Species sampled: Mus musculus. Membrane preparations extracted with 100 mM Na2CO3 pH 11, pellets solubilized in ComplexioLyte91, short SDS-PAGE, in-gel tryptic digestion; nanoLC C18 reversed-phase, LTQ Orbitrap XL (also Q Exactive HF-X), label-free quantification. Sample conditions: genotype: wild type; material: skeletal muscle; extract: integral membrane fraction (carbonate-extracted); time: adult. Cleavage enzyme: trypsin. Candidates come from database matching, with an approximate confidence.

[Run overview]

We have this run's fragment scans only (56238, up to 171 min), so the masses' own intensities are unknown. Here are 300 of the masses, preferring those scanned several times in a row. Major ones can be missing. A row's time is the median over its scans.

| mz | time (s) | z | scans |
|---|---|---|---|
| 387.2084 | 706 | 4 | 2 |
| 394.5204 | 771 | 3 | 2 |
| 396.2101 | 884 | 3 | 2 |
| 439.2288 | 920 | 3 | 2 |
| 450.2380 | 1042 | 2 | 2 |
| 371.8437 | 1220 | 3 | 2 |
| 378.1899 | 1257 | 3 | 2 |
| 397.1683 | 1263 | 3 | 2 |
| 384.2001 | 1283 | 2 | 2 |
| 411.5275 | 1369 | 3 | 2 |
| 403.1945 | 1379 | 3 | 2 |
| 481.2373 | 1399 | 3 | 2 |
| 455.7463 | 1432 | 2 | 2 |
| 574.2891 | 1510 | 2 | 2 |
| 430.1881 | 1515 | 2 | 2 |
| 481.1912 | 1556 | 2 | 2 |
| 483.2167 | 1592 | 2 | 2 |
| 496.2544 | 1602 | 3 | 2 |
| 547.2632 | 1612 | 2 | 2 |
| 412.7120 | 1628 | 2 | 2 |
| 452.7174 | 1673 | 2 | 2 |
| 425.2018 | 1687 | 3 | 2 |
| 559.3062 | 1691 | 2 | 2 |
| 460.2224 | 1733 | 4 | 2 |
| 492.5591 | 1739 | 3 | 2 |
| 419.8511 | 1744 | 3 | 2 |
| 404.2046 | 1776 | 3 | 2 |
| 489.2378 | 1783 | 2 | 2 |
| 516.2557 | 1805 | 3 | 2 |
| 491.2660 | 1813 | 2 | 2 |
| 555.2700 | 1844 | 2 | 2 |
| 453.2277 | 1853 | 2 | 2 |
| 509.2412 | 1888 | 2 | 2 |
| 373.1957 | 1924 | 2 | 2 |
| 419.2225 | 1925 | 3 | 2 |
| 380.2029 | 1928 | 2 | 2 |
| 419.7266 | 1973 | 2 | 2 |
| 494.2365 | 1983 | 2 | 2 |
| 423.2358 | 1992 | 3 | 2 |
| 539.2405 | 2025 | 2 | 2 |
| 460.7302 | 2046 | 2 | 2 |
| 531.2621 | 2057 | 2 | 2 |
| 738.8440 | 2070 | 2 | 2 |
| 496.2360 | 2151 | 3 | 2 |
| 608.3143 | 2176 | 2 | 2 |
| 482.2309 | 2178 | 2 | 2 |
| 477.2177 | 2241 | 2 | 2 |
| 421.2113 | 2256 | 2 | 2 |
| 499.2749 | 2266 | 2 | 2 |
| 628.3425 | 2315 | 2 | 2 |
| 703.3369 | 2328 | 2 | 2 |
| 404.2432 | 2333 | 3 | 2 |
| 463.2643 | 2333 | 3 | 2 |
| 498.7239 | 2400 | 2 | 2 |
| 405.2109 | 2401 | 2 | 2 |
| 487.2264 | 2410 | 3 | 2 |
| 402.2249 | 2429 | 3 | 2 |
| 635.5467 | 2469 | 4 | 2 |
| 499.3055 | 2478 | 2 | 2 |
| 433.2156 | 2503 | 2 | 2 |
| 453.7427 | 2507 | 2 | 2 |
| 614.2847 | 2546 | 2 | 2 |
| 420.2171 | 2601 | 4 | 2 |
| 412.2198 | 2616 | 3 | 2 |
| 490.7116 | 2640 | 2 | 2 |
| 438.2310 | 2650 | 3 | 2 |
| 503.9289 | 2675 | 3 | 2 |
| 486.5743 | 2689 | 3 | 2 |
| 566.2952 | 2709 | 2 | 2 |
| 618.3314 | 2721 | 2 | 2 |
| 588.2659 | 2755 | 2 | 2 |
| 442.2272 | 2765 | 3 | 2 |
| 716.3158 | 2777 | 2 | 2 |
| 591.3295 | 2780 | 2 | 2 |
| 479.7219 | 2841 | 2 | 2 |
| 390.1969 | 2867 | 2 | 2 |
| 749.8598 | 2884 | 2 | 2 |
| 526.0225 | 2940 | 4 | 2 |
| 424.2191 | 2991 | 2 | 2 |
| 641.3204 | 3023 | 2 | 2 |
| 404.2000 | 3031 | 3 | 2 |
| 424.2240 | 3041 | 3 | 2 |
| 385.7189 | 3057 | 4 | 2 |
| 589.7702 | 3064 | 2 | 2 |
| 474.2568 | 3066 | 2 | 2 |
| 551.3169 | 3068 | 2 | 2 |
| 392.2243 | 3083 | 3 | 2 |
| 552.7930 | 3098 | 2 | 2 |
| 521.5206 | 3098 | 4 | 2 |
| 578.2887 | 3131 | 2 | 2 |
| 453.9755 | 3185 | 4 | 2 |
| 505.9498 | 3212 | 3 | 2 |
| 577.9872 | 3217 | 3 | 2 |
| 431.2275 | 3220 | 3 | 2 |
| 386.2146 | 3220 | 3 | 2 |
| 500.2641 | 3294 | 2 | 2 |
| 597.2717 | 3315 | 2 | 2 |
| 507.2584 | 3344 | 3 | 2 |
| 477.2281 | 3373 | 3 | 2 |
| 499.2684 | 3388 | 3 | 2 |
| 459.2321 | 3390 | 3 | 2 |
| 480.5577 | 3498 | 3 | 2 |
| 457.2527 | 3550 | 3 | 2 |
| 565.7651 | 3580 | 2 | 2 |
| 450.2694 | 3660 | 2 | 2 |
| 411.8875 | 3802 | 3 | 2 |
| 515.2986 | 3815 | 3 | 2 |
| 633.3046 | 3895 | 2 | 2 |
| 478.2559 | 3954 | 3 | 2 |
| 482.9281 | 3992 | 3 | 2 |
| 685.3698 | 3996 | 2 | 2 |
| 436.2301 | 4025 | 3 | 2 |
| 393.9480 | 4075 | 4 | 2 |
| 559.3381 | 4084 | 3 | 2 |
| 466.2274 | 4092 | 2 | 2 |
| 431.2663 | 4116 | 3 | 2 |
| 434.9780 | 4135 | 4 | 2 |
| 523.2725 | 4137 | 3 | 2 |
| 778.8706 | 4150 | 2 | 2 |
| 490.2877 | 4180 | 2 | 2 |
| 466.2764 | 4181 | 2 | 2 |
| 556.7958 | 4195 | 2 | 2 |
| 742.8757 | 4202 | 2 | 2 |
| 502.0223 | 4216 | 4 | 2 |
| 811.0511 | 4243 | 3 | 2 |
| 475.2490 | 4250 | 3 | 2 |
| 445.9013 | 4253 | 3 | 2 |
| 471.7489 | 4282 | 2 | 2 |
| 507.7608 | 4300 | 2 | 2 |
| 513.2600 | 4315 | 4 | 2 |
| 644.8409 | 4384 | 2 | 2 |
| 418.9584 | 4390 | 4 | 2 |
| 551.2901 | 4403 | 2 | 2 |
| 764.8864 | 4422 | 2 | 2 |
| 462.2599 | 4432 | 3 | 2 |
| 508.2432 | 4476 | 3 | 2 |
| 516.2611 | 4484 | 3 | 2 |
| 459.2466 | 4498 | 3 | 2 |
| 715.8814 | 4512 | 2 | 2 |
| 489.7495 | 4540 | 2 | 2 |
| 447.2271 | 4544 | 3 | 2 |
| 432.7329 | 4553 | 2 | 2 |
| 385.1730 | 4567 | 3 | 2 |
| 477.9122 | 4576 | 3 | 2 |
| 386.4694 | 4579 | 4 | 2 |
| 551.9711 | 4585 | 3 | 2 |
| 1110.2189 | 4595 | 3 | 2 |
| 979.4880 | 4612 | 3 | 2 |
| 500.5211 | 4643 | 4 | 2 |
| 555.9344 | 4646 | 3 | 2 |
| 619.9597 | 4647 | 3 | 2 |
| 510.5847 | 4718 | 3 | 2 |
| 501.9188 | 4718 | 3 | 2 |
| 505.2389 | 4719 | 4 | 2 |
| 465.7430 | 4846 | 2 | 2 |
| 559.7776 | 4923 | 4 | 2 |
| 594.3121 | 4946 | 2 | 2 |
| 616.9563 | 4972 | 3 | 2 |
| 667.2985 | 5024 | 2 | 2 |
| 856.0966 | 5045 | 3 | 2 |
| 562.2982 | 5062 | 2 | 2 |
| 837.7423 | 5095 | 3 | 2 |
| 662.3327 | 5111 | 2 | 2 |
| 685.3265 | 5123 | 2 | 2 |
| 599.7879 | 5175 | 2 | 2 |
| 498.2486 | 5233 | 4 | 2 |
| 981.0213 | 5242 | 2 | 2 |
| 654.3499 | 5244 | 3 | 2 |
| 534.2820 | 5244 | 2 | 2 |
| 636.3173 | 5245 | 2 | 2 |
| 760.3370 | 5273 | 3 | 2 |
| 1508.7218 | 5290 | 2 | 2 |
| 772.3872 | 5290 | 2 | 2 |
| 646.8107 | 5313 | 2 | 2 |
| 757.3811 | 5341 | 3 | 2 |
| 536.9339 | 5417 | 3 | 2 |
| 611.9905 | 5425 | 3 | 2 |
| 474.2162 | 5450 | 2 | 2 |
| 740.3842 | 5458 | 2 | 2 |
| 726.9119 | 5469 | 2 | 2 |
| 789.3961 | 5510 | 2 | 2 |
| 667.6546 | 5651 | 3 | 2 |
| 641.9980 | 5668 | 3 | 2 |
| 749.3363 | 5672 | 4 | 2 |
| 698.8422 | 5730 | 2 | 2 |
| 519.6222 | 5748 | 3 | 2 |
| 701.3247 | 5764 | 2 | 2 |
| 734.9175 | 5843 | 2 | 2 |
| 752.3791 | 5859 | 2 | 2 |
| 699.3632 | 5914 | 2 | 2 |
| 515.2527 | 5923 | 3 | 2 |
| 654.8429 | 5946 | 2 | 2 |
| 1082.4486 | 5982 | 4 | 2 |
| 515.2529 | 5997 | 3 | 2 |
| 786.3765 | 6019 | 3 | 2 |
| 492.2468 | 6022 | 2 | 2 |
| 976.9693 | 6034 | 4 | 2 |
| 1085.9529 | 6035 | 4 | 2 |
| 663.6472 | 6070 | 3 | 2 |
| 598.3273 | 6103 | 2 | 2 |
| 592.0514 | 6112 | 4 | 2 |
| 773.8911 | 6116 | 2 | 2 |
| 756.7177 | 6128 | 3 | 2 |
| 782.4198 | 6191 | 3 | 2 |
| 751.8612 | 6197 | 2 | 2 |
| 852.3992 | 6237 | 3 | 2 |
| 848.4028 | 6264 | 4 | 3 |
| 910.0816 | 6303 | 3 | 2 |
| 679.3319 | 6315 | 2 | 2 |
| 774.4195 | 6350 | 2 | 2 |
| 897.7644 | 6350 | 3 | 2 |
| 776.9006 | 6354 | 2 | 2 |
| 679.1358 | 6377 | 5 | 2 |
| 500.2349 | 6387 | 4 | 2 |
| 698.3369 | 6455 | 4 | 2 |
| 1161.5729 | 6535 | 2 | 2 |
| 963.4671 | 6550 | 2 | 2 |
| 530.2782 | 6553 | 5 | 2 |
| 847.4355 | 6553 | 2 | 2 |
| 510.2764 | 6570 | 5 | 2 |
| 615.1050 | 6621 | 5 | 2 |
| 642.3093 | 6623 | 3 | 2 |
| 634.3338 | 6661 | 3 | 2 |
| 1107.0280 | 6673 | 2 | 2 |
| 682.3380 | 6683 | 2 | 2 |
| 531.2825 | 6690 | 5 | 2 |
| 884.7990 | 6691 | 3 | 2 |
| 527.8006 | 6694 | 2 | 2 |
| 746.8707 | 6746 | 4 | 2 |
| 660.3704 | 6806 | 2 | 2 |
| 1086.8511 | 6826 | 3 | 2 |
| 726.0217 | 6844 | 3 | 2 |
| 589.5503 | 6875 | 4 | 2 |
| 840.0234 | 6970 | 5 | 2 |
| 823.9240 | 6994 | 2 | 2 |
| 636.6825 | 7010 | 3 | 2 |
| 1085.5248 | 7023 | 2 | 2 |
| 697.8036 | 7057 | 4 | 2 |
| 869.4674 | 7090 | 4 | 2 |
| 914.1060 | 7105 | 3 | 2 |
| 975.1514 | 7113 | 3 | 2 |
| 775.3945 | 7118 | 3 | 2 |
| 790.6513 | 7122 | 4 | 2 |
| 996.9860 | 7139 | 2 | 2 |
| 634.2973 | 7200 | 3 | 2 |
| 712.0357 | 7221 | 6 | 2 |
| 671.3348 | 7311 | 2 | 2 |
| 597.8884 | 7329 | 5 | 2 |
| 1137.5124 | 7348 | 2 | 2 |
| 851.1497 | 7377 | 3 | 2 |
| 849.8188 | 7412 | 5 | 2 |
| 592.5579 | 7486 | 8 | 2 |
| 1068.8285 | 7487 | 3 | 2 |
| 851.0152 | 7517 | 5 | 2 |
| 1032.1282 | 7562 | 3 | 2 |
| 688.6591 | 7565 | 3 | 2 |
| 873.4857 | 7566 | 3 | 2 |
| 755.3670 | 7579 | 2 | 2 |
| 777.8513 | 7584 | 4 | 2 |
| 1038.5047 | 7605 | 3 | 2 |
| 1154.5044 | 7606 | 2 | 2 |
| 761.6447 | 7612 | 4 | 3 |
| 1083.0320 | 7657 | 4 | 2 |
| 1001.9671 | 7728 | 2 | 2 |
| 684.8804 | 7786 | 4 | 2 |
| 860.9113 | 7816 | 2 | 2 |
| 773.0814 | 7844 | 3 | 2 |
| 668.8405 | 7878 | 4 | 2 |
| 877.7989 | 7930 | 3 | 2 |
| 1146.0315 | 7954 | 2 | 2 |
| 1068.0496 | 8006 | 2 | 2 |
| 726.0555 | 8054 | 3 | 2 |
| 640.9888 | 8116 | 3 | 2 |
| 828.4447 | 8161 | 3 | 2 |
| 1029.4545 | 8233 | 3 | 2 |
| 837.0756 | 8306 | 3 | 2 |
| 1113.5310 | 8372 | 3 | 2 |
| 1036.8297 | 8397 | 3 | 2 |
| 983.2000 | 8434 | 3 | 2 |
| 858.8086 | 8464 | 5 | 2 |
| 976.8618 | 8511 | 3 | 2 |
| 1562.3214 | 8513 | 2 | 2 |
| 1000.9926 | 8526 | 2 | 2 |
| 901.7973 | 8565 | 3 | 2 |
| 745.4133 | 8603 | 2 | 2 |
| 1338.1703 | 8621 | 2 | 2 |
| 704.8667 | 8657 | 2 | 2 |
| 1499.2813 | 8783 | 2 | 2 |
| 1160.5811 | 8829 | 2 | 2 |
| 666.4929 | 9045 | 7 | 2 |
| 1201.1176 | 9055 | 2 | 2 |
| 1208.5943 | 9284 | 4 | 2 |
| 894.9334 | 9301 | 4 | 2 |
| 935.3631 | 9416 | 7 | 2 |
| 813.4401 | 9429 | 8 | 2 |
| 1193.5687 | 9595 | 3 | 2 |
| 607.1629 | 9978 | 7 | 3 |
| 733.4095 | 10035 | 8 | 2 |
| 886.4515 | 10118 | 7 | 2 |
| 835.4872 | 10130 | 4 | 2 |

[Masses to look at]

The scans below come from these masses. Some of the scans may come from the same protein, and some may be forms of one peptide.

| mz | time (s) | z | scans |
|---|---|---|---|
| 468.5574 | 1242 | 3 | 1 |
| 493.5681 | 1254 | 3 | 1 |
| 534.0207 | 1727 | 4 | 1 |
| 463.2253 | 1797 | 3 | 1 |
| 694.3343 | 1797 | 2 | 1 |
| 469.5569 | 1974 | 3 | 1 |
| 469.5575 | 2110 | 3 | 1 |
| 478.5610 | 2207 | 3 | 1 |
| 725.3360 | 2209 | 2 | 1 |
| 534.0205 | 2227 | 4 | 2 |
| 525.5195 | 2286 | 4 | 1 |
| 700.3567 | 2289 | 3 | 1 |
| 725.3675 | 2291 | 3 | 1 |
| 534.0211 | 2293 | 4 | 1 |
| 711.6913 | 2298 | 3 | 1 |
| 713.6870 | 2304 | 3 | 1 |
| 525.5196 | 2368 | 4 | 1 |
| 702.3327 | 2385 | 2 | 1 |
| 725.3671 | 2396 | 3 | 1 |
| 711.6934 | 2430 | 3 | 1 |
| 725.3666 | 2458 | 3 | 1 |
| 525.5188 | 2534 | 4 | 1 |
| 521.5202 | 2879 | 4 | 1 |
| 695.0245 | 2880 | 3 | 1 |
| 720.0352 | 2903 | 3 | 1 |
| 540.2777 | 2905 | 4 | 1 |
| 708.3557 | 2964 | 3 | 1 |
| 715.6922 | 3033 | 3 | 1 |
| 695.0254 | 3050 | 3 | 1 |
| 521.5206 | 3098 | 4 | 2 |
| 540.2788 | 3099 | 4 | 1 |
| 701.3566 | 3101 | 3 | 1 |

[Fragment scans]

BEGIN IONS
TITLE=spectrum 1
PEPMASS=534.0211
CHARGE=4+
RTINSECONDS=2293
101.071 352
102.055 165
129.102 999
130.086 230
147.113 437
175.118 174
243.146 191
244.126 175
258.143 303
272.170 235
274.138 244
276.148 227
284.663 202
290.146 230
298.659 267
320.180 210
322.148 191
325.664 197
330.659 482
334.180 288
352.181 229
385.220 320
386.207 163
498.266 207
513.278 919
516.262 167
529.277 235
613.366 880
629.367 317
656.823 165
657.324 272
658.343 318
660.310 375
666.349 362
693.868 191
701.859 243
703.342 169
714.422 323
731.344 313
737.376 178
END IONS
Explained peaks: [(147.11, "y1 +K"), (613.37, "y5"), (714.42, "y6 +T"), (658.34, "y11++"), (693.87, "y12++ +A"), (385.22, "b3 +IRD"), (513.28, "b4 +Q"), (129.10, "y1-H2O"), (130.09, "y1-NH3"), (258.14, "y2-NH3"), (386.21, "y3-NH3"), (101.07, "imm(Q)"), (102.06, "imm(E)")]
What it could be:
  IRDQM(diox)AATEQDKTPLQQK, toss-up
From: Sarcoplasmic/endoplasmic reticulum calcium ATPase 1 (Atp2a1, Q8R429), if the peptide is right

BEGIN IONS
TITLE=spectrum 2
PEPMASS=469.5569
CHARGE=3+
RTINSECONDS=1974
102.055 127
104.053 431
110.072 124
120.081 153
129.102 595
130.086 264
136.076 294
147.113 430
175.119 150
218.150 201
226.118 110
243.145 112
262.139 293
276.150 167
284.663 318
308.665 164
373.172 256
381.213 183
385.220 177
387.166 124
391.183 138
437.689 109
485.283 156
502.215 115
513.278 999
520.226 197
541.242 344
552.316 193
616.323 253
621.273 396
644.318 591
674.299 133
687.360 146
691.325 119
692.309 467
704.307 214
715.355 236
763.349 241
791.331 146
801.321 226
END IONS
Explained peaks: [(147.11, "y1 +K"), (262.14, "y2 +D"), (391.18, "y3 +Q(deam)"), (520.23, "y4 +E"), (621.27, "y5 +T"), (692.31, "y6 +A"), (763.35, "y7 +A"), (385.22, "b3 +IRD"), (513.28, "b4 +Q"), (644.32, "b5 +M"), (715.36, "b6 +A"), (129.10, "y1-H2O"), (130.09, "y1-NH3"), (373.17, "y3-H2O"), (502.22, "y4-H2O"), (674.30, "y6-H2O"), (485.28, "a4"), (616.32, "a5"), (687.36, "a6"), (102.06, "imm(E)"), (104.05, "imm(M)")]
What it could be:
  IRDQMAATEQ(deam)DK, near certain
From: Sarcoplasmic/endoplasmic reticulum calcium ATPase 1 (Atp2a1, Q8R429)

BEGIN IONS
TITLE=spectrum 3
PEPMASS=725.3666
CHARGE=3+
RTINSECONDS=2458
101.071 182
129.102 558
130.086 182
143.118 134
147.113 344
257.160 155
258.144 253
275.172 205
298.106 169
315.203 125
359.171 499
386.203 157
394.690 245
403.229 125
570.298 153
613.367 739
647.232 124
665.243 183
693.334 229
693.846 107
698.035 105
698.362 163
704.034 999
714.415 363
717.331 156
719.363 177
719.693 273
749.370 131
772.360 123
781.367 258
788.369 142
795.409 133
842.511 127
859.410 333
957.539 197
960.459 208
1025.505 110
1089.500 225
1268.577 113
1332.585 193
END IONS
Explained peaks: [(147.11, "y1 +K"), (275.17, "y2 +Q"), (403.23, "y3 +Q"), (613.37, "y5 +PL"), (714.42, "y6 +T"), (842.51, "y7 +K"), (957.54, "y8 +D"), (570.30, "b4"), (717.33, "b5 +M(ox)"), (359.17, "b5++"), (788.37, "b6 +A"), (394.69, "b6++"), (859.41, "b7 +A"), (960.46, "b8 +T"), (1089.50, "b9 +E"), (1332.59, "b11 +QD"), (781.37, "b13++ +KT"), (129.10, "y1-H2O"), (130.09, "y1-NH3"), (257.16, "y2-H2O"), (258.14, "y2-NH3"), (386.20, "y3-NH3"), (795.41, "b7-CH4SO"), (1025.51, "b9-CH4SO"), (772.36, "b13-H2O++"), (143.12, "a1"), (704.03, "prec-CH4SO+++"), (719.36, "prec-H2O+++"), (719.69, "prec-NH3+++"), (101.07, "imm(Q)")]
What it could be:
  (cam)-IRDQM(ox)AATEQDKTPLQQK, likely
  IRD(cam)QM(ox)AATEQDKTPLQQK, long shot
The site of the modification is ambiguous.
From: Sarcoplasmic/endoplasmic reticulum calcium ATPase 1 (Atp2a1, Q8R429), if the peptide is right

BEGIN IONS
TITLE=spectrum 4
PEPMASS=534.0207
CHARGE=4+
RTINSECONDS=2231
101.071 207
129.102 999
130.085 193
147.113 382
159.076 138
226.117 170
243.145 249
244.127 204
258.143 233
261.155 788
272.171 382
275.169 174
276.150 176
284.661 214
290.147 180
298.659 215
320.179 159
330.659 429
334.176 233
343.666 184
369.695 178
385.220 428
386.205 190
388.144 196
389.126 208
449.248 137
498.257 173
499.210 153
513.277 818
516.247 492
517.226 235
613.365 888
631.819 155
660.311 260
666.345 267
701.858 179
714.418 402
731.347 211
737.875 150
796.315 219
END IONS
Explained peaks: none
What it could be: no peptide assigned

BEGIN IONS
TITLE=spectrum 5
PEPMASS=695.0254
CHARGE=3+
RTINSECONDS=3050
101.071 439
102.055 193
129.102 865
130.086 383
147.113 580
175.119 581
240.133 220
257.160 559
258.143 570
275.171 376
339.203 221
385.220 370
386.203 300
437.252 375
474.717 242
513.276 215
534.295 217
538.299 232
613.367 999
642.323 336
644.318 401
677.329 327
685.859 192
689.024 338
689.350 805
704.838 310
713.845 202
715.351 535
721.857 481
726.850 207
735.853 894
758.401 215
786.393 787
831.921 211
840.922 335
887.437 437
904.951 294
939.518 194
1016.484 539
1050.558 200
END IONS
Against scan 2, this peptide measures about 676.41 Da heavier. Recurring here: that scan's b3, b4, b5, b6 and y1.
Explained peaks: [(147.11, "y1 +K"), (275.17, "y2 +Q"), (613.37, "y5 +PLQ"), (939.52, "y8 +D(-h2o)KT"), (534.30, "y9++ +Q"), (385.22, "b3 +IRD"), (513.28, "b4 +Q"), (644.32, "b5 +M"), (715.35, "b6 +A"), (786.39, "b7 +A"), (887.44, "b8 +T"), (1016.48, "b9 +E"), (735.85, "b13++"), (840.92, "b15++ +PL"), (904.95, "b16++ +Q"), (129.10, "y1-H2O"), (130.09, "y1-NH3"), (257.16, "y2-H2O"), (258.14, "y2-NH3"), (386.20, "y3-NH3"), (1050.56, "y9-NH3"), (726.85, "b13-H2O++"), (831.92, "b15-H2O++"), (758.40, "a7"), (689.02, "prec-H2O+++"), (689.35, "prec-NH3+++"), (339.20, "int(PLQ)"), (101.07, "imm(Q)"), (102.06, "imm(E)")]
What it could be:
  IRDQMAATEQD(-h2o)KTPLQQK, likely
  IRDQMAATEQDKT(-h2o)PLQQK, long shot
The site of the modification is ambiguous.
From: Sarcoplasmic/endoplasmic reticulum calcium ATPase 1 (Atp2a1, Q8R429)

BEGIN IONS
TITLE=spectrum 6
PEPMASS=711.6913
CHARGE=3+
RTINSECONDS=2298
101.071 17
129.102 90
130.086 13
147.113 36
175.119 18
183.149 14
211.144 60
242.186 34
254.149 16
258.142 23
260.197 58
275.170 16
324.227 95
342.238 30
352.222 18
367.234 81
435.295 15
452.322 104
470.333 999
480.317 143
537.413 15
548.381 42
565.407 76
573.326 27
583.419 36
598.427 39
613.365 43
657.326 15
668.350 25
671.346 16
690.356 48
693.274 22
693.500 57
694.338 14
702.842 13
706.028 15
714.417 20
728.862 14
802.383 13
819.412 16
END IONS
Explained peaks: none
What it could be: none found

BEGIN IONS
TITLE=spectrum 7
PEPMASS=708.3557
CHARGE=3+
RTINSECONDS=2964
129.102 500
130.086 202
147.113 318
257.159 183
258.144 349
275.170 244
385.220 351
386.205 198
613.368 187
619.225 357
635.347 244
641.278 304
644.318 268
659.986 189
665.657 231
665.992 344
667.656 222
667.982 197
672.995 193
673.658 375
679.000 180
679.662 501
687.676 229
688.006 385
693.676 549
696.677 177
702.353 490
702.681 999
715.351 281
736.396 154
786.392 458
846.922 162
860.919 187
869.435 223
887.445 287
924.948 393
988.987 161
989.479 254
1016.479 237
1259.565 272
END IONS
Against scan 2, the neutral mass is about 716.40 Da heavier. Shared peaks include that scan's b3, b5, b6 and y1.
Explained peaks: [(147.11, "y1 +K"), (275.17, "y2 +Q"), (613.37, "y5 +PLQ"), (385.22, "b3 +IRD"), (644.32, "b5 +QM"), (715.35, "b6 +A"), (786.39, "b7 +A"), (887.45, "b8 +T"), (1016.48, "b9 +E"), (641.28, "b11++ +QD(na)"), (860.92, "b15++"), (924.95, "b16++ +Q"), (988.99, "b17++ +Q"), (129.10, "y1-H2O"), (130.09, "y1-NH3"), (257.16, "y2-H2O"), (258.14, "y2-NH3"), (386.21, "y3-NH3"), (869.44, "b8-H2O"), (702.35, "prec-H2O+++"), (702.68, "prec-NH3+++")]
What it could be:
  IRDQMAATEQDKTPLQQK with a sodium ion in place of a proton (+21.982 Da) (unlocalised), very likely
From: Sarcoplasmic/endoplasmic reticulum calcium ATPase 1 (Atp2a1, Q8R429)

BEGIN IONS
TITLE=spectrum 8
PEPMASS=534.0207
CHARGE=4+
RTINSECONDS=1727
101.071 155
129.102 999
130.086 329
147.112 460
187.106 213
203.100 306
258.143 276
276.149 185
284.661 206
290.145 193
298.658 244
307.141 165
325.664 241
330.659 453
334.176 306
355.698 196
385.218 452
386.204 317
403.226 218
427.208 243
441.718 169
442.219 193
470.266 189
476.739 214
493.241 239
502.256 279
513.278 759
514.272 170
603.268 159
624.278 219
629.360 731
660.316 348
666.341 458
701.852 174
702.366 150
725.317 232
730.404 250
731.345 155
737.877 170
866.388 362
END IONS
Relative to scan 2, the neutral mass is about 726.40 Da heavier. Recurring here: that scan's b3, b4 and y1.
Explained peaks: [(147.11, "y1 +K"), (403.23, "y3 +QQ"), (629.36, "y5 +P(ox)L"), (730.40, "y6 +T"), (666.34, "y11++"), (701.85, "y12++ +A"), (385.22, "b3 +IRD"), (513.28, "b4 +Q"), (660.32, "b5 +M(ox)"), (330.66, "b5++"), (731.35, "b6 +A"), (129.10, "y1-H2O"), (130.09, "y1-NH3"), (258.14, "y2-NH3"), (386.20, "y3-NH3"), (101.07, "imm(Q)")]
What it could be:
  IRDQM(ox)AATEQDKTP(ox)LQQK, likely
From: Sarcoplasmic/endoplasmic reticulum calcium ATPase 1 (Atp2a1, Q8R429), if the peptide is right

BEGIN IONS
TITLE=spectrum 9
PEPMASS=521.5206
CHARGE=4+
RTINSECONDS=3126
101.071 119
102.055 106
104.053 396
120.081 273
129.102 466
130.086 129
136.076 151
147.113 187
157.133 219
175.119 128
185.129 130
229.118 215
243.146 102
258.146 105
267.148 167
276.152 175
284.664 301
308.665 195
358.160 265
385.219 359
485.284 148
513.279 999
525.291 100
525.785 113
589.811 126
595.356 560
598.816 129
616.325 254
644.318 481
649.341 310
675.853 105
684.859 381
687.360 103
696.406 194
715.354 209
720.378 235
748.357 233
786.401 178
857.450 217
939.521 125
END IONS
Explained peaks: none
What it could be: no reliable match

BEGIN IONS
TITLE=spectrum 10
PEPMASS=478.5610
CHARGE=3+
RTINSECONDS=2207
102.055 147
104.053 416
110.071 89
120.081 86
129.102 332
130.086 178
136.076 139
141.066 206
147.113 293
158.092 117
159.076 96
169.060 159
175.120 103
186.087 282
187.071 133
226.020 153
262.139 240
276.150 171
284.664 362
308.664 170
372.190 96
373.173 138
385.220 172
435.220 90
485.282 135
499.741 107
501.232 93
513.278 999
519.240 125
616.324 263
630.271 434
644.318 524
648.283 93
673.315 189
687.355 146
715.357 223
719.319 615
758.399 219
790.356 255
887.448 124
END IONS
Relative to scan 2, the neutral mass is about 27.01 Da heavier. Recurring here: scan 2's b3, b4, b5, b6, y1 and y2. Shifted by that mass: that scan's y5 to 648.28, y6 to 719.32, y7 to 790.36.
Explained peaks: [(147.11, "y1 +K"), (262.14, "y2 +D"), (519.24, "y4 +EQ"), (648.28, "y5 +T(fo)"), (719.32, "y6 +A"), (790.36, "y7 +A"), (385.22, "b3 +IRD"), (513.28, "b4 +Q"), (644.32, "b5 +M"), (715.36, "b6 +A"), (129.10, "y1-H2O"), (130.09, "y1-NH3"), (372.19, "y3-H2O"), (373.17, "y3-NH3"), (501.23, "y4-H2O"), (630.27, "y5-H2O"), (485.28, "a4"), (616.32, "a5"), (687.36, "a6"), (102.06, "imm(E)"), (104.05, "imm(M)")]
What it could be:
  IRDQMAAT(fo)EQDK, very likely
From: Sarcoplasmic/endoplasmic reticulum calcium ATPase 1 (Atp2a1, Q8R429)

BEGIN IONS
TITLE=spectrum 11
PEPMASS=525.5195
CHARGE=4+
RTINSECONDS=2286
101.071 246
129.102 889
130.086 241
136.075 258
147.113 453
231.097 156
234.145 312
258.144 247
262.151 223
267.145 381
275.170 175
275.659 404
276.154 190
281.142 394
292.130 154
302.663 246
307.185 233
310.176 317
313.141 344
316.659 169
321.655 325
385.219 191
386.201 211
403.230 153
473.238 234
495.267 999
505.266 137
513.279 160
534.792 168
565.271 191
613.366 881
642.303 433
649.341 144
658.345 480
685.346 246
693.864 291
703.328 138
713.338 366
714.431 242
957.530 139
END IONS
Explained peaks: none
What it could be: not identified

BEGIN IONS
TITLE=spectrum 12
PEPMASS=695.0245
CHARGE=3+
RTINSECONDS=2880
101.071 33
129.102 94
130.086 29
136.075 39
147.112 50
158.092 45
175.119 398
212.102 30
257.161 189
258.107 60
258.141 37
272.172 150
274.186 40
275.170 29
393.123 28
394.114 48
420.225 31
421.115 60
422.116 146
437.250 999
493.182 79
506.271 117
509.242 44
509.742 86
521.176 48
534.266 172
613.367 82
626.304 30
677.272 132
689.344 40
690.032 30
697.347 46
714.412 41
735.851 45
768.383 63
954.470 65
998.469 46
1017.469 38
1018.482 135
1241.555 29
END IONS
Explained peaks: [(147.11, "y1 +K"), (275.17, "y2 +Q"), (613.37, "y5 +PLQ"), (714.41, "y6 +T"), (626.30, "b5"), (697.35, "b6 +A"), (768.38, "b7 +A"), (998.47, "b9 +TE"), (1241.56, "b11 +QD"), (735.85, "b13++ +KT"), (129.10, "y1-H2O"), (130.09, "y1-NH3"), (257.16, "y2-H2O"), (258.14, "y2-NH3"), (689.34, "prec-NH3+++"), (101.07, "imm(Q)")]
What it could be:
  IRD(-h2o)QMAATEQDKTPLQQK, long shot
From: Sarcoplasmic/endoplasmic reticulum calcium ATPase 1 (Atp2a1, Q8R429), if the peptide is right

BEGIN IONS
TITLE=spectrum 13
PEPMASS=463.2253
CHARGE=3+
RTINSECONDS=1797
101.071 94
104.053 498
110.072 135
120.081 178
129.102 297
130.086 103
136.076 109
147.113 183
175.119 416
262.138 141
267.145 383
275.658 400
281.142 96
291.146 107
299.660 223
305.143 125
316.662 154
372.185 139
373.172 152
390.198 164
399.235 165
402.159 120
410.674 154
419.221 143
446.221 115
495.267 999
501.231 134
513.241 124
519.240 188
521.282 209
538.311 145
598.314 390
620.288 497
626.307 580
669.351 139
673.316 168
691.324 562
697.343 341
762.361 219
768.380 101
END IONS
Against scan 10, the neutral mass is about 46.01 Da lighter. The peaks in common include scan 10's y1, y2 and y4.
Explained peaks: [(147.11, "y1 +K"), (262.14, "y2 +D"), (390.20, "y3 +Q"), (519.24, "y4 +E"), (620.29, "y5 +T"), (691.32, "y6 +A"), (762.36, "y7 +A"), (495.27, "b4"), (626.31, "b5 +M"), (697.34, "b6 +A"), (768.38, "b7 +A"), (129.10, "y1-H2O"), (130.09, "y1-NH3"), (372.19, "y3-H2O"), (373.17, "y3-NH3"), (501.23, "y4-H2O"), (673.32, "y6-H2O"), (305.14, "b5-NH3++"), (598.31, "a5"), (669.35, "a6"), (101.07, "imm(Q)"), (104.05, "imm(M)")]
What it could be:
  IRD(-h2o)QMAATEQDK, very likely
From: Sarcoplasmic/endoplasmic reticulum calcium ATPase 1 (Atp2a1, Q8R429)

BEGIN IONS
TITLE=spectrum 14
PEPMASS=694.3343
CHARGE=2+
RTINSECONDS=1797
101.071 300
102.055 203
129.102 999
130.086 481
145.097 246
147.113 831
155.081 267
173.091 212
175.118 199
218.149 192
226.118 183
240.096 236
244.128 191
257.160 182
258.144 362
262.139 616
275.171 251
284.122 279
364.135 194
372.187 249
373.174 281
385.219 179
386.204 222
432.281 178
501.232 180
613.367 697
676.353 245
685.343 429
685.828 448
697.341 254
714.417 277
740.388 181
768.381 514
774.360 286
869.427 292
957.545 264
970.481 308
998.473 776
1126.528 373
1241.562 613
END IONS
Explained peaks: [(147.11, "y1 +K"), (262.14, "y2 +D"), (697.34, "b6"), (768.38, "b7 +A"), (869.43, "b8 +T"), (998.47, "b9 +E"), (1126.53, "b10 +Q"), (1241.56, "b11 +D"), (129.10, "y1-H2O"), (130.09, "y1-NH3"), (244.13, "y2-H2O"), (372.19, "y3-H2O"), (373.17, "y3-NH3"), (501.23, "y4-H2O"), (740.39, "a7"), (970.48, "a9"), (685.83, "prec-NH3++"), (145.10, "int(AT-CO)"), (155.08, "int(AT-H2O)"), (173.09, "int(AT)"), (101.07, "imm(Q)"), (102.06, "imm(E)")]
What it could be:
  IRD(-h2o)QMAATEQDK, toss-up
From: Sarcoplasmic/endoplasmic reticulum calcium ATPase 1 (Atp2a1, Q8R429), if the peptide is right

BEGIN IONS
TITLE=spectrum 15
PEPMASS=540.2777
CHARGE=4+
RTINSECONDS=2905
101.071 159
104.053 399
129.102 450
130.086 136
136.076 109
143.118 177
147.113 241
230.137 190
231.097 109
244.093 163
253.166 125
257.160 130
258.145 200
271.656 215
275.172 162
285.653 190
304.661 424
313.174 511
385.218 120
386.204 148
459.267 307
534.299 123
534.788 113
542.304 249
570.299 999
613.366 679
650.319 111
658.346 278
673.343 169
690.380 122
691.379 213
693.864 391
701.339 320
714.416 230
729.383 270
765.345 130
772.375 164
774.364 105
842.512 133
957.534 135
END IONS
Explained peaks: [(147.11, "y1 +K"), (275.17, "y2 +Q"), (613.37, "y5 +PLQ"), (714.42, "y6 +T"), (842.51, "y7 +K"), (957.53, "y8 +D"), (658.35, "y11++ +TEQ"), (693.86, "y12++ +A"), (729.38, "y13++ +A"), (570.30, "b4"), (285.65, "b4++"), (701.34, "b5 +M"), (772.38, "b6 +A"), (129.10, "y1-H2O"), (130.09, "y1-NH3"), (257.16, "y2-H2O"), (258.15, "y2-NH3"), (385.22, "y3-H2O"), (386.20, "y3-NH3"), (534.30, "y9-H2O++"), (534.79, "y9-NH3++"), (143.12, "a1"), (542.30, "a4"), (673.34, "a5"), (231.10, "int(TE)"), (244.09, "int(DQ)"), (101.07, "imm(Q)"), (104.05, "imm(M)")]
What it could be:
  (cam)-IRDQMAATEQDKTPLQQK, toss-up
  IRD(cam)QMAATEQDKTPLQQK, long shot
The site of the modification is ambiguous.
From: Sarcoplasmic/endoplasmic reticulum calcium ATPase 1 (Atp2a1, Q8R429), if the peptide is right

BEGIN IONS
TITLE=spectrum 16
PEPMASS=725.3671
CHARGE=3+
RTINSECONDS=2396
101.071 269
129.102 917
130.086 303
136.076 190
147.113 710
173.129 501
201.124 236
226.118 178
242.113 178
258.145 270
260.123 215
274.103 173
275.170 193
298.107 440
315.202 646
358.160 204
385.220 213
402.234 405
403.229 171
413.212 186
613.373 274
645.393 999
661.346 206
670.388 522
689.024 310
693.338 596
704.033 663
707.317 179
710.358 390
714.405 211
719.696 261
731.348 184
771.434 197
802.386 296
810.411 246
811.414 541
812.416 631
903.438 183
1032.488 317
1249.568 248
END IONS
Explained peaks: [(147.11, "y1 +K"), (275.17, "y2 +Q"), (403.23, "y3 +Q"), (613.37, "y5 +PL"), (714.41, "y6 +T"), (385.22, "b3 +IRD"), (731.35, "b6 +QM(ox)A"), (802.39, "b7 +A"), (903.44, "b8 +T"), (1032.49, "b9 +E"), (129.10, "y1-H2O"), (130.09, "y1-NH3"), (258.15, "y2-NH3"), (704.03, "prec-CH4SO+++"), (719.70, "prec-NH3+++"), (101.07, "imm(Q)")]
What it could be:
  IRDQM(ox)AATEQDK(cam)TPLQQK, long shot
  IRDQM(ox)AATEQD(cam)KTPLQQK, long shot
The site of the modification is ambiguous.
From: Sarcoplasmic/endoplasmic reticulum calcium ATPase 1 (Atp2a1, Q8R429), if the peptide is right

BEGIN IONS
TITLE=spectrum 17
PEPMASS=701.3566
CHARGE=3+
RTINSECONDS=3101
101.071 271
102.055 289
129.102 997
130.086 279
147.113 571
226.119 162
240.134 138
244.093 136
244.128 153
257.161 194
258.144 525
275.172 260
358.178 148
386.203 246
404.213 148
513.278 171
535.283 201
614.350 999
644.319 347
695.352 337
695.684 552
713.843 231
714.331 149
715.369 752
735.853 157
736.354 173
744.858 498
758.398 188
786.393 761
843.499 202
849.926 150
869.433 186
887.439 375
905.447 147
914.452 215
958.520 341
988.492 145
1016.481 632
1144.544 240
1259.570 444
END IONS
Against scan 2, the neutral mass is about 695.40 Da heavier. The peaks in common include that scan's b4, b5 and y1.
Explained peaks: [(147.11, "y1 +K"), (275.17, "y2 +Q"), (404.21, "y3 +Q(deam)"), (614.35, "y5 +PL"), (843.50, "y7 +KT"), (958.52, "y8 +D"), (513.28, "b4"), (644.32, "b5 +M"), (358.18, "b6++ +A"), (786.39, "b7 +A"), (887.44, "b8 +T"), (1016.48, "b9 +E"), (1144.54, "b10 +Q"), (1259.57, "b11 +D"), (744.86, "b13++ +KT"), (849.93, "b15++ +PL"), (914.45, "b16++ +Q(deam)"), (129.10, "y1-H2O"), (130.09, "y1-NH3"), (257.16, "y2-H2O"), (258.14, "y2-NH3"), (386.20, "y3-H2O"), (535.28, "y9-NH3++"), (869.43, "b8-H2O"), (735.85, "b13-H2O++"), (736.35, "b13-NH3++"), (905.45, "b16-H2O++"), (758.40, "a7"), (988.49, "a9"), (695.35, "prec-H2O+++"), (695.68, "prec-NH3+++"), (244.09, "int(DQ)"), (244.13, "int(DK)"), (101.07, "imm(Q)"), (102.06, "imm(E)")]
What it could be:
  IRDQMAATEQDKTPLQ(deam)QK, near certain
From: Sarcoplasmic/endoplasmic reticulum calcium ATPase 1 (Atp2a1, Q8R429)

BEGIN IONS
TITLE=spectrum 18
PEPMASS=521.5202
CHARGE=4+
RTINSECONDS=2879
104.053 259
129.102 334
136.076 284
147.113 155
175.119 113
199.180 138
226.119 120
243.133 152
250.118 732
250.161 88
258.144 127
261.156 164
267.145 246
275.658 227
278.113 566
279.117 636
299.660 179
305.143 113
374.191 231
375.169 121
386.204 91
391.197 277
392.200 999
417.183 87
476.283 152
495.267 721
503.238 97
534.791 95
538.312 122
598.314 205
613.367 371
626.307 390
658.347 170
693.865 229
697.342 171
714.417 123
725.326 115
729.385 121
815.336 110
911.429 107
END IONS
Explained peaks: [(147.11, "y1 +K"), (613.37, "y5"), (714.42, "y6 +T"), (658.35, "y11++"), (693.87, "y12++ +A"), (729.39, "y13++ +A"), (495.27, "b4"), (626.31, "b5 +M"), (697.34, "b6 +A"), (129.10, "y1-H2O"), (258.14, "y2-NH3"), (386.20, "y3-NH3"), (534.79, "y9-NH3++"), (305.14, "b5-NH3++"), (598.31, "a5"), (375.17, "int(MAAT)"), (104.05, "imm(M)")]
What it could be:
  IRD(-h2o)QMAATEQDKTPLQQK, long shot
From: Sarcoplasmic/endoplasmic reticulum calcium ATPase 1 (Atp2a1, Q8R429), if the peptide is right

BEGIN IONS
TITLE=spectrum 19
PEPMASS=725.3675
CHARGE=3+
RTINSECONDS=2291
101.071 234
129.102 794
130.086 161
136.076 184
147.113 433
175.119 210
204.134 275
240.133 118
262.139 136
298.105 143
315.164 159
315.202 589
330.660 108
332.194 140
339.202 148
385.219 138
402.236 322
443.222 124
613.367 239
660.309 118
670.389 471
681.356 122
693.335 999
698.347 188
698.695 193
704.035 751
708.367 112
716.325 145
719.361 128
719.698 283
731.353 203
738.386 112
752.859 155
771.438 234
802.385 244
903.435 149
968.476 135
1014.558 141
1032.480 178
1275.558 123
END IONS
Explained peaks: none
What it could be: no confident match

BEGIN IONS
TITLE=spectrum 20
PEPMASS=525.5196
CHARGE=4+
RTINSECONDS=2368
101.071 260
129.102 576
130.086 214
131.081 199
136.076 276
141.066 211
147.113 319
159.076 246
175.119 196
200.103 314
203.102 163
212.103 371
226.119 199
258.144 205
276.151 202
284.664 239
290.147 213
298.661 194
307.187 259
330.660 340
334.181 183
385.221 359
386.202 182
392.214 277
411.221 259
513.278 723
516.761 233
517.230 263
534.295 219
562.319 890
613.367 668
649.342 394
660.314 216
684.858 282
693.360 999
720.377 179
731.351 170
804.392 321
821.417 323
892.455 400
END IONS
Explained peaks: [(147.11, "y1 +K"), (613.37, "y5"), (307.19, "y5++"), (534.30, "y9++"), (649.34, "y11++ +TE"), (684.86, "y12++ +A"), (720.38, "y13++ +A"), (385.22, "b3 +IRD"), (513.28, "b4 +Q"), (660.31, "b5 +M(ox)"), (330.66, "b5++"), (731.35, "b6 +A"), (129.10, "y1-H2O"), (130.09, "y1-NH3"), (258.14, "y2-NH3"), (386.20, "y3-NH3"), (101.07, "imm(Q)")]
What it could be:
  IRDQM(ox)AATEQD(-h2o)KTPLQQK, long shot
  IRDQM(ox)AATEQDKT(-h2o)PLQQK, long shot
The site of the modification is ambiguous.
From: Sarcoplasmic/endoplasmic reticulum calcium ATPase 1 (Atp2a1, Q8R429), if the peptide is right

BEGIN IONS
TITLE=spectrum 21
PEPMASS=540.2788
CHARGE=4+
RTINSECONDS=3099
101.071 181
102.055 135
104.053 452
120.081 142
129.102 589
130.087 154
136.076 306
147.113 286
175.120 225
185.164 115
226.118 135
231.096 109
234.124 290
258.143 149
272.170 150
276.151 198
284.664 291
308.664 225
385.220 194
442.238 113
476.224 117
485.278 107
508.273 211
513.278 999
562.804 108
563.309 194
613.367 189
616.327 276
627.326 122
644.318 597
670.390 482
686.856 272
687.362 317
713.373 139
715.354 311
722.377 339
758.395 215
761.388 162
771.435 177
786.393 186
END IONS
Explained peaks: none
What it could be: no reliable match

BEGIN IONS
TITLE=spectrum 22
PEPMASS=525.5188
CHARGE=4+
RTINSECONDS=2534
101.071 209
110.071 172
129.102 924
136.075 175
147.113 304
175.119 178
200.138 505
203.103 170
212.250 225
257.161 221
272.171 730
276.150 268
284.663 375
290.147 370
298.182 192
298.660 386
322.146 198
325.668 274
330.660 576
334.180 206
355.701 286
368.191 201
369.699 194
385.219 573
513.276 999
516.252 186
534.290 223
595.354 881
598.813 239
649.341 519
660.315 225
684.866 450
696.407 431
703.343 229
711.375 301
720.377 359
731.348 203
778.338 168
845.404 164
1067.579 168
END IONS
Explained peaks: none
What it could be: no peptide assigned

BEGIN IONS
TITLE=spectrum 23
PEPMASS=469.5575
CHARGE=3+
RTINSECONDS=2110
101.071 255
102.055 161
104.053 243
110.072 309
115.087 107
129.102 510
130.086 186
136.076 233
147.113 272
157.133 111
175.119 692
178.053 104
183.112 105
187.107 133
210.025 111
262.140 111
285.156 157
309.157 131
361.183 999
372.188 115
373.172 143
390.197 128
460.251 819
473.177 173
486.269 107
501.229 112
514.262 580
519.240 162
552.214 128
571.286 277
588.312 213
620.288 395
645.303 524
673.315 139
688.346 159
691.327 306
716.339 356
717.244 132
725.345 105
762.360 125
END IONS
Relative to scan 13, this peptide measures about 19.00 Da heavier. Recurring here: scan 13's y1, y2, y3, y4, y5, y6 and y7. Moved by the same mass: that scan's b4 to 514.26, b5 to 645.30, b6 to 716.34.
Explained peaks: [(147.11, "y1 +K"), (262.14, "y2 +D"), (390.20, "y3 +Q"), (519.24, "y4 +E"), (620.29, "y5 +T"), (691.33, "y6 +A"), (762.36, "y7 +A"), (514.26, "b4"), (645.30, "b5 +M"), (716.34, "b6 +A"), (129.10, "y1-H2O"), (130.09, "y1-NH3"), (372.19, "y3-H2O"), (373.17, "y3-NH3"), (501.23, "y4-H2O"), (673.32, "y6-H2O"), (486.27, "a4"), (688.35, "a6"), (101.07, "imm(Q)"), (102.06, "imm(E)"), (104.05, "imm(M)")]
What it could be:
  IRDQ(deam)MAATEQDK, very likely
From: Sarcoplasmic/endoplasmic reticulum calcium ATPase 1 (Atp2a1, Q8R429)

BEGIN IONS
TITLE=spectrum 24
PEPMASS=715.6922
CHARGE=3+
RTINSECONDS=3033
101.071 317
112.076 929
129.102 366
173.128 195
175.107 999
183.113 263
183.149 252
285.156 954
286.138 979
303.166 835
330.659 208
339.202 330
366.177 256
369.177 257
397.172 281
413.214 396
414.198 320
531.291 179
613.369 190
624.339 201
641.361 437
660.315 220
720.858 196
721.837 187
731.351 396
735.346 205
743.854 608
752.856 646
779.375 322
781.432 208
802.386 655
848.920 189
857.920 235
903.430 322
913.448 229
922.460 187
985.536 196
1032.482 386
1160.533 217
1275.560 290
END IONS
Explained peaks: none
What it could be: no confident match

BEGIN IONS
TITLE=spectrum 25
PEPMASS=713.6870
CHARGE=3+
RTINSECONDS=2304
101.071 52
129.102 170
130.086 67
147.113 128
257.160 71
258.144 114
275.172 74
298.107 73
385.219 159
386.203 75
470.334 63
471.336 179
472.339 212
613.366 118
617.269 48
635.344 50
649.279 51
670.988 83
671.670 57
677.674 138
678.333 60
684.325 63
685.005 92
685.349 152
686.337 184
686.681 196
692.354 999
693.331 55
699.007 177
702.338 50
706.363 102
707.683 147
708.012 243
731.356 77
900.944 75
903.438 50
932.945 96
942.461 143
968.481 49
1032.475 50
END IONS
Explained peaks: [(147.11, "y1 +K"), (275.17, "y2 +Q"), (613.37, "y5 +PLQ"), (385.22, "b3 +IRD"), (731.36, "b6 +QM(ox)A"), (903.44, "b8 +AT"), (1032.48, "b9 +E"), (649.28, "b11++ +QD(na)"), (932.95, "b16++"), (129.10, "y1-H2O"), (130.09, "y1-NH3"), (257.16, "y2-H2O"), (258.14, "y2-NH3"), (386.20, "y3-NH3"), (968.48, "b9-CH4SO"), (692.35, "prec-CH4SO+++"), (707.68, "prec-H2O+++"), (708.01, "prec-NH3+++"), (101.07, "imm(Q)")]
What it could be:
  IRDQM(ox)AATEQDKTPLQQK + a sodium ion in place of a proton (+21.982 Da) (site open), toss-up
From: Sarcoplasmic/endoplasmic reticulum calcium ATPase 1 (Atp2a1, Q8R429), if the peptide is right

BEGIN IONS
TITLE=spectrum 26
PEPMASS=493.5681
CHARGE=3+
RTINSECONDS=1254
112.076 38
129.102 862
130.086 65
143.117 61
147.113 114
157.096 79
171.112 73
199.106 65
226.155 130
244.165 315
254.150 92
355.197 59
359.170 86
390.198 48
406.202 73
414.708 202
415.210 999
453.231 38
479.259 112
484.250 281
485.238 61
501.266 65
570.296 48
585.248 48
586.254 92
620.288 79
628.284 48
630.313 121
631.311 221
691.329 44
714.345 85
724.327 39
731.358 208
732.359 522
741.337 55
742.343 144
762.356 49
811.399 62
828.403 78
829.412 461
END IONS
Explained peaks: [(147.11, "y1 +K"), (390.20, "y3 +QD"), (620.29, "y5 +TE"), (691.33, "y6 +A"), (762.36, "y7 +A"), (171.11, "b1 +(cam)-I"), (570.30, "b4 +RDQ"), (359.17, "b5++ +M(ox)"), (129.10, "y1-H2O"), (130.09, "y1-NH3"), (143.12, "a1")]
What it could be:
  (cam)-IRDQM(ox)AATEQDK, long shot
  IRD(cam)QM(ox)AATEQDK, long shot
The site of the modification is ambiguous.
From: Sarcoplasmic/endoplasmic reticulum calcium ATPase 1 (Atp2a1, Q8R429), if the peptide is right

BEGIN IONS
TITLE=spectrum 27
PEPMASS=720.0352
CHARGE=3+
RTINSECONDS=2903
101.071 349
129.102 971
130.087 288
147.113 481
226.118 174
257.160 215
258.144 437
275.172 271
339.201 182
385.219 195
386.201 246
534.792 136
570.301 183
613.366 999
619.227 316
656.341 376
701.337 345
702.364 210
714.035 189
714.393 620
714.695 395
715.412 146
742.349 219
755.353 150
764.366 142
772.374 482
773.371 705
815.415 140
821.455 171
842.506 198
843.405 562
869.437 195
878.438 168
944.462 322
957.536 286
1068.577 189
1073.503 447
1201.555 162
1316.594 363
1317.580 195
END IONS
Compared with scan 7, the neutral mass is about 35.04 Da heavier. Recurring here: that scan's y1, y2 and y5. Shifted by that mass, divided by the ion's charge: that scan's b15++ to 878.44.
Explained peaks: [(147.11, "y1 +K"), (275.17, "y2 +Q"), (613.37, "y5 +PLQ"), (842.51, "y7 +KT"), (957.54, "y8 +D"), (570.30, "b4"), (701.34, "b5 +M"), (772.37, "b6 +A"), (843.41, "b7 +A"), (944.46, "b8 +T"), (1073.50, "b9 +E"), (1201.56, "b10 +Q"), (1316.59, "b11 +D"), (773.37, "b13++ +KT"), (878.44, "b15++ +PL"), (129.10, "y1-H2O"), (130.09, "y1-NH3"), (257.16, "y2-H2O"), (258.14, "y2-NH3"), (385.22, "y3-H2O"), (386.20, "y3-NH3"), (1068.58, "y9-NH3"), (534.79, "y9-NH3++"), (755.35, "b6-NH3"), (764.37, "b13-H2O++"), (869.44, "b15-H2O++"), (815.42, "a7"), (714.04, "prec-H2O+++"), (339.20, "int(PLQ)"), (101.07, "imm(Q)")]
What it could be:
  (cam)-IRDQMAATEQDKTPLQQK, toss-up
  IRD(cam)QMAATEQDKTPLQQK, long shot
The site of the modification is ambiguous.
From: Sarcoplasmic/endoplasmic reticulum calcium ATPase 1 (Atp2a1, Q8R429), if the peptide is right

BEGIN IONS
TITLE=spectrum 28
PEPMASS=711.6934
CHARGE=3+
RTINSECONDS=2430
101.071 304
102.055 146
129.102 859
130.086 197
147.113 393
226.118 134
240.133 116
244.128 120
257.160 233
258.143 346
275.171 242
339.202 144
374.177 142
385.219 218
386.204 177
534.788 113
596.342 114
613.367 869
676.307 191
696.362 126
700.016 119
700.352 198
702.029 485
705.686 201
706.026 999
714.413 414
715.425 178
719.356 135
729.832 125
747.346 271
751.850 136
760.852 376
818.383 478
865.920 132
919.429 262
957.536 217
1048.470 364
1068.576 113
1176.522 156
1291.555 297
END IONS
Against scan 7, this peptide measures about 10.01 Da heavier. Recurring here: scan 7's b3, y1, y2 and y5. Shifted by that mass, divided by the ion's charge: scan 7's b15++ to 865.92.
Explained peaks: [(147.11, "y1 +K"), (275.17, "y2 +Q"), (613.37, "y5 +PLQ"), (714.41, "y6 +T"), (957.54, "y8 +DK"), (385.22, "b3 +IRD"), (676.31, "b5 +QM(diox)"), (747.35, "b6 +A"), (374.18, "b6++"), (818.38, "b7 +A"), (919.43, "b8 +T"), (1048.47, "b9 +E"), (1176.52, "b10 +Q"), (1291.56, "b11 +D"), (760.85, "b13++ +KT"), (865.92, "b15++ +PL"), (129.10, "y1-H2O"), (130.09, "y1-NH3"), (257.16, "y2-H2O"), (258.14, "y2-NH3"), (386.20, "y3-NH3"), (596.34, "y5-NH3"), (1068.58, "y9-NH3"), (534.79, "y9-NH3++"), (751.85, "b13-H2O++"), (705.69, "prec-H2O+++"), (244.13, "int(DK)"), (339.20, "int(PLQ)"), (101.07, "imm(Q)"), (102.06, "imm(E)")]
What it could be:
  IRDQM(diox)AATEQDKTPLQQK, very likely
From: Sarcoplasmic/endoplasmic reticulum calcium ATPase 1 (Atp2a1, Q8R429)

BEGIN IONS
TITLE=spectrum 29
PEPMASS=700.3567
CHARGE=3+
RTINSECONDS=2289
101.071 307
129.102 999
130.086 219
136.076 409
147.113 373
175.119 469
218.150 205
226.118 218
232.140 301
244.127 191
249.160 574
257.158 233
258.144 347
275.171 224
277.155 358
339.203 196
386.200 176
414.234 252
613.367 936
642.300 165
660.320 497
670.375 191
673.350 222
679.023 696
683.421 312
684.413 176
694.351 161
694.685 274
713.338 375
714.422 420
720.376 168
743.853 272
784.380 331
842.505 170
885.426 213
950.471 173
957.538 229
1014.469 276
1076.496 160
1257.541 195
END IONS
Compared with scan 7, this peptide measures about 24.00 Da lighter. The peaks in common include that scan's y1, y2 and y5.
Explained peaks: [(147.11, "y1 +K"), (275.17, "y2 +Q"), (613.37, "y5 +PLQ"), (714.42, "y6 +T"), (842.51, "y7 +K"), (957.54, "y8 +D"), (642.30, "b5"), (713.34, "b6 +A"), (784.38, "b7 +A"), (885.43, "b8 +T"), (1014.47, "b9 +E"), (1257.54, "b11 +QD"), (743.85, "b13++ +KT"), (129.10, "y1-H2O"), (130.09, "y1-NH3"), (258.14, "y2-NH3"), (386.20, "y3-NH3"), (720.38, "y13-H2O++"), (950.47, "b9-CH4SO"), (679.02, "prec-CH4SO+++"), (694.35, "prec-H2O+++"), (694.69, "prec-NH3+++"), (244.13, "int(DK)"), (339.20, "int(PLQ)"), (101.07, "imm(Q)")]
What it could be:
  IRD(-h2o)QM(ox)AATEQDKTPLQQK, likely
From: Sarcoplasmic/endoplasmic reticulum calcium ATPase 1 (Atp2a1, Q8R429), if the peptide is right

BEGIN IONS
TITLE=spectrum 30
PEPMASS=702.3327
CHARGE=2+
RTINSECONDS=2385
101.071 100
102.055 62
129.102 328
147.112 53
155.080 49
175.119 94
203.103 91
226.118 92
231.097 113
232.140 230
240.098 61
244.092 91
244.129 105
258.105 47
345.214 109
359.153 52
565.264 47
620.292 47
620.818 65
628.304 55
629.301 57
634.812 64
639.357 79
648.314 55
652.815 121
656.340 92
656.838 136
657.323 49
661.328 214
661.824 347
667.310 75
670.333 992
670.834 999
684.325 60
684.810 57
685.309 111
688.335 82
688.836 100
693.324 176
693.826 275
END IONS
Explained peaks: [(147.11, "y1 +K"), (244.13, "y2 +D(-h2o)"), (129.10, "y1-H2O"), (226.12, "y2-H2O"), (670.33, "prec-CH4SO++"), (693.32, "prec-H2O++"), (693.83, "prec-NH3++"), (101.07, "imm(Q)"), (102.06, "imm(E)"), (670.83, "prec-CH4SO++ iso1")]
What it could be:
  IRDQM(ox)AATEQD(-h2o)K, long shot
  IRD(-h2o)QM(ox)AATEQDK, long shot
The site of the modification is ambiguous.
From: Sarcoplasmic/endoplasmic reticulum calcium ATPase 1 (Atp2a1, Q8R429), if the peptide is right

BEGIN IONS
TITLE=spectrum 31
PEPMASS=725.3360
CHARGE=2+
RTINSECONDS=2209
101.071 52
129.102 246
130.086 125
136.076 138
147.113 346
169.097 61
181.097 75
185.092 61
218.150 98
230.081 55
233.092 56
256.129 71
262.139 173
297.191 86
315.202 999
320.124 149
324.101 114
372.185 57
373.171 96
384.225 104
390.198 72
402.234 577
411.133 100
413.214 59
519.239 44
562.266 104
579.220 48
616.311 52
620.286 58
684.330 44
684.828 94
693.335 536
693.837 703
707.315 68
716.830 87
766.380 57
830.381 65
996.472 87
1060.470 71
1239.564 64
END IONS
Against scan 10, the neutral mass is about 16.00 Da heavier. Recurring here: that scan's y1, y2 and y4.
Explained peaks: [(147.11, "y1 +K"), (262.14, "y2 +D"), (390.20, "y3 +Q"), (519.24, "y4 +E"), (620.29, "y5 +T"), (413.21, "b3 +(fo)-IRD"), (830.38, "b7"), (1060.47, "b9 +TE"), (129.10, "y1-H2O"), (130.09, "y1-NH3"), (372.19, "y3-H2O"), (373.17, "y3-NH3"), (766.38, "b7-CH4SO"), (996.47, "b9-CH4SO"), (1239.56, "b11-CH4SO"), (693.34, "prec-CH4SO++"), (101.07, "imm(Q)"), (693.84, "prec-CH4SO++ iso1")]
What it could be:
  (fo)-IRDQM(ox)AATEQDK, very likely
From: Sarcoplasmic/endoplasmic reticulum calcium ATPase 1 (Atp2a1, Q8R429)

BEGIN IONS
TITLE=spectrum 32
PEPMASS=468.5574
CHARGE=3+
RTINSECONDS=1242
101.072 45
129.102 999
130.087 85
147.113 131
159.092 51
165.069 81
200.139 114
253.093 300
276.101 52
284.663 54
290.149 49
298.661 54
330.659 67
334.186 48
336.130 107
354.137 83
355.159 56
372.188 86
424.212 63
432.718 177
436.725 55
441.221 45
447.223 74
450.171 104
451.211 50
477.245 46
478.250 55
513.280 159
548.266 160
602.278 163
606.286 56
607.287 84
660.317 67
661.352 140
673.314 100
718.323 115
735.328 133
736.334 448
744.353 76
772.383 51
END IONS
Explained peaks: [(147.11, "y1 +K"), (372.19, "y3 +QD(-h2o)"), (602.28, "y5 +TE"), (673.31, "y6 +A"), (744.35, "y7 +A"), (513.28, "b4"), (660.32, "b5 +M(ox)"), (330.66, "b5++"), (129.10, "y1-H2O"), (130.09, "y1-NH3"), (355.16, "y3-NH3"), (447.22, "prec-CH4SO+++"), (101.07, "imm(Q)")]
What it could be:
  IRDQM(ox)AATEQD(-h2o)K, very likely
From: Sarcoplasmic/endoplasmic reticulum calcium ATPase 1 (Atp2a1, Q8R429)

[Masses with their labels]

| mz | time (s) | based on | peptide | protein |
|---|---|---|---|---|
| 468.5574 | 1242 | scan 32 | IRDQM(ox)AATEQD(-h2o)K | Atp2a1 |
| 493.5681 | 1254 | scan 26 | (cam)-IRDQM(ox)AATEQDK (only a guess) | Atp2a1, if the peptide is right |
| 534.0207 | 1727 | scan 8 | IRDQM(ox)AATEQDKTP(ox)LQQK (uncertain) | Atp2a1, if the peptide is right |
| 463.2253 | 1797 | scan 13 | IRD(-h2o)QMAATEQDK | Atp2a1 |
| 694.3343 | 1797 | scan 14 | IRD(-h2o)QMAATEQDK (only a guess) | Atp2a1, if the peptide is right |
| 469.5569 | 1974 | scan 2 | IRDQMAATEQ(deam)DK | Atp2a1 |
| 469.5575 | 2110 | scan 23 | IRDQ(deam)MAATEQDK | Atp2a1 |
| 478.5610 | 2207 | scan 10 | IRDQMAAT(fo)EQDK | Atp2a1 |
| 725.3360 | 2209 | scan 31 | (fo)-IRDQM(ox)AATEQDK | Atp2a1 |
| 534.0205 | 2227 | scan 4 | no label | - |
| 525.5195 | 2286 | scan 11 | no label | - |
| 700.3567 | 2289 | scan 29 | IRD(-h2o)QM(ox)AATEQDKTPLQQK (uncertain) | Atp2a1, if the peptide is right |
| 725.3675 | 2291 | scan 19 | no label | - |
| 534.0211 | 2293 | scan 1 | IRDQM(diox)AATEQDKTPLQQK (only a guess) | Atp2a1, if the peptide is right |
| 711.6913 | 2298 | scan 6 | no label | - |
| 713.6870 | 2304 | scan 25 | IRDQM(ox)AATEQDKTPLQQK with a sodium ion in place of a proton (+21.982 Da) (unlocalised) (only a guess) | Atp2a1, if the peptide is right |
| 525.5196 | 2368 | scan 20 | IRDQM(ox)AATEQD(-h2o)KTPLQQK (only a guess) | Atp2a1, if the peptide is right |
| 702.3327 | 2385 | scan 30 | IRDQM(ox)AATEQD(-h2o)K (only a guess) | Atp2a1, if the peptide is right |
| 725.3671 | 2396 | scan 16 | IRDQM(ox)AATEQDK(cam)TPLQQK (only a guess) | Atp2a1, if the peptide is right |
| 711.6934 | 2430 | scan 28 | IRDQM(diox)AATEQDKTPLQQK | Atp2a1 |
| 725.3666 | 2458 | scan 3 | (cam)-IRDQM(ox)AATEQDKTPLQQK (uncertain) | Atp2a1, if the peptide is right |
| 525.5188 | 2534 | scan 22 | no label | - |
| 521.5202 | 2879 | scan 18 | IRD(-h2o)QMAATEQDKTPLQQK (only a guess) | Atp2a1, if the peptide is right |
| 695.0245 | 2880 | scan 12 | IRD(-h2o)QMAATEQDKTPLQQK (only a guess) | Atp2a1, if the peptide is right |
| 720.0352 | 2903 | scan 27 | (cam)-IRDQMAATEQDKTPLQQK (uncertain) | Atp2a1, if the peptide is right |
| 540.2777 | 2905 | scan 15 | (cam)-IRDQMAATEQDKTPLQQK (only a guess) | Atp2a1, if the peptide is right |
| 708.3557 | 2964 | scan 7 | IRDQMAATEQDKTPLQQK and a sodium ion in place of a proton (+21.982 Da), position not fixed by the fragments | Atp2a1 |
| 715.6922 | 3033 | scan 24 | no label | - |
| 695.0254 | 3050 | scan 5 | IRDQMAATEQD(-h2o)KTPLQQK (site uncertain) | Atp2a1 |
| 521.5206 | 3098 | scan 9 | no label | - |
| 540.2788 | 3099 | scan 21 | no label | - |
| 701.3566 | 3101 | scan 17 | IRDQMAATEQDKTPLQ(deam)QK | Atp2a1 |

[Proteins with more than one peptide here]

- Scans 2, 5, 7, 10, 13, 17, 23, 28, 31 and 32: 2 peptides of Sarcoplasmic/endoplasmic reticulum calcium ATPase 1 (Atp2a1, Q8R429). These scans cover residues 235-252 of its 994 residues. Scans 1, 3, 8, 12, 14, 15, 16, 18, 20, 25, 26, 27, 29 and 30 may belong here too.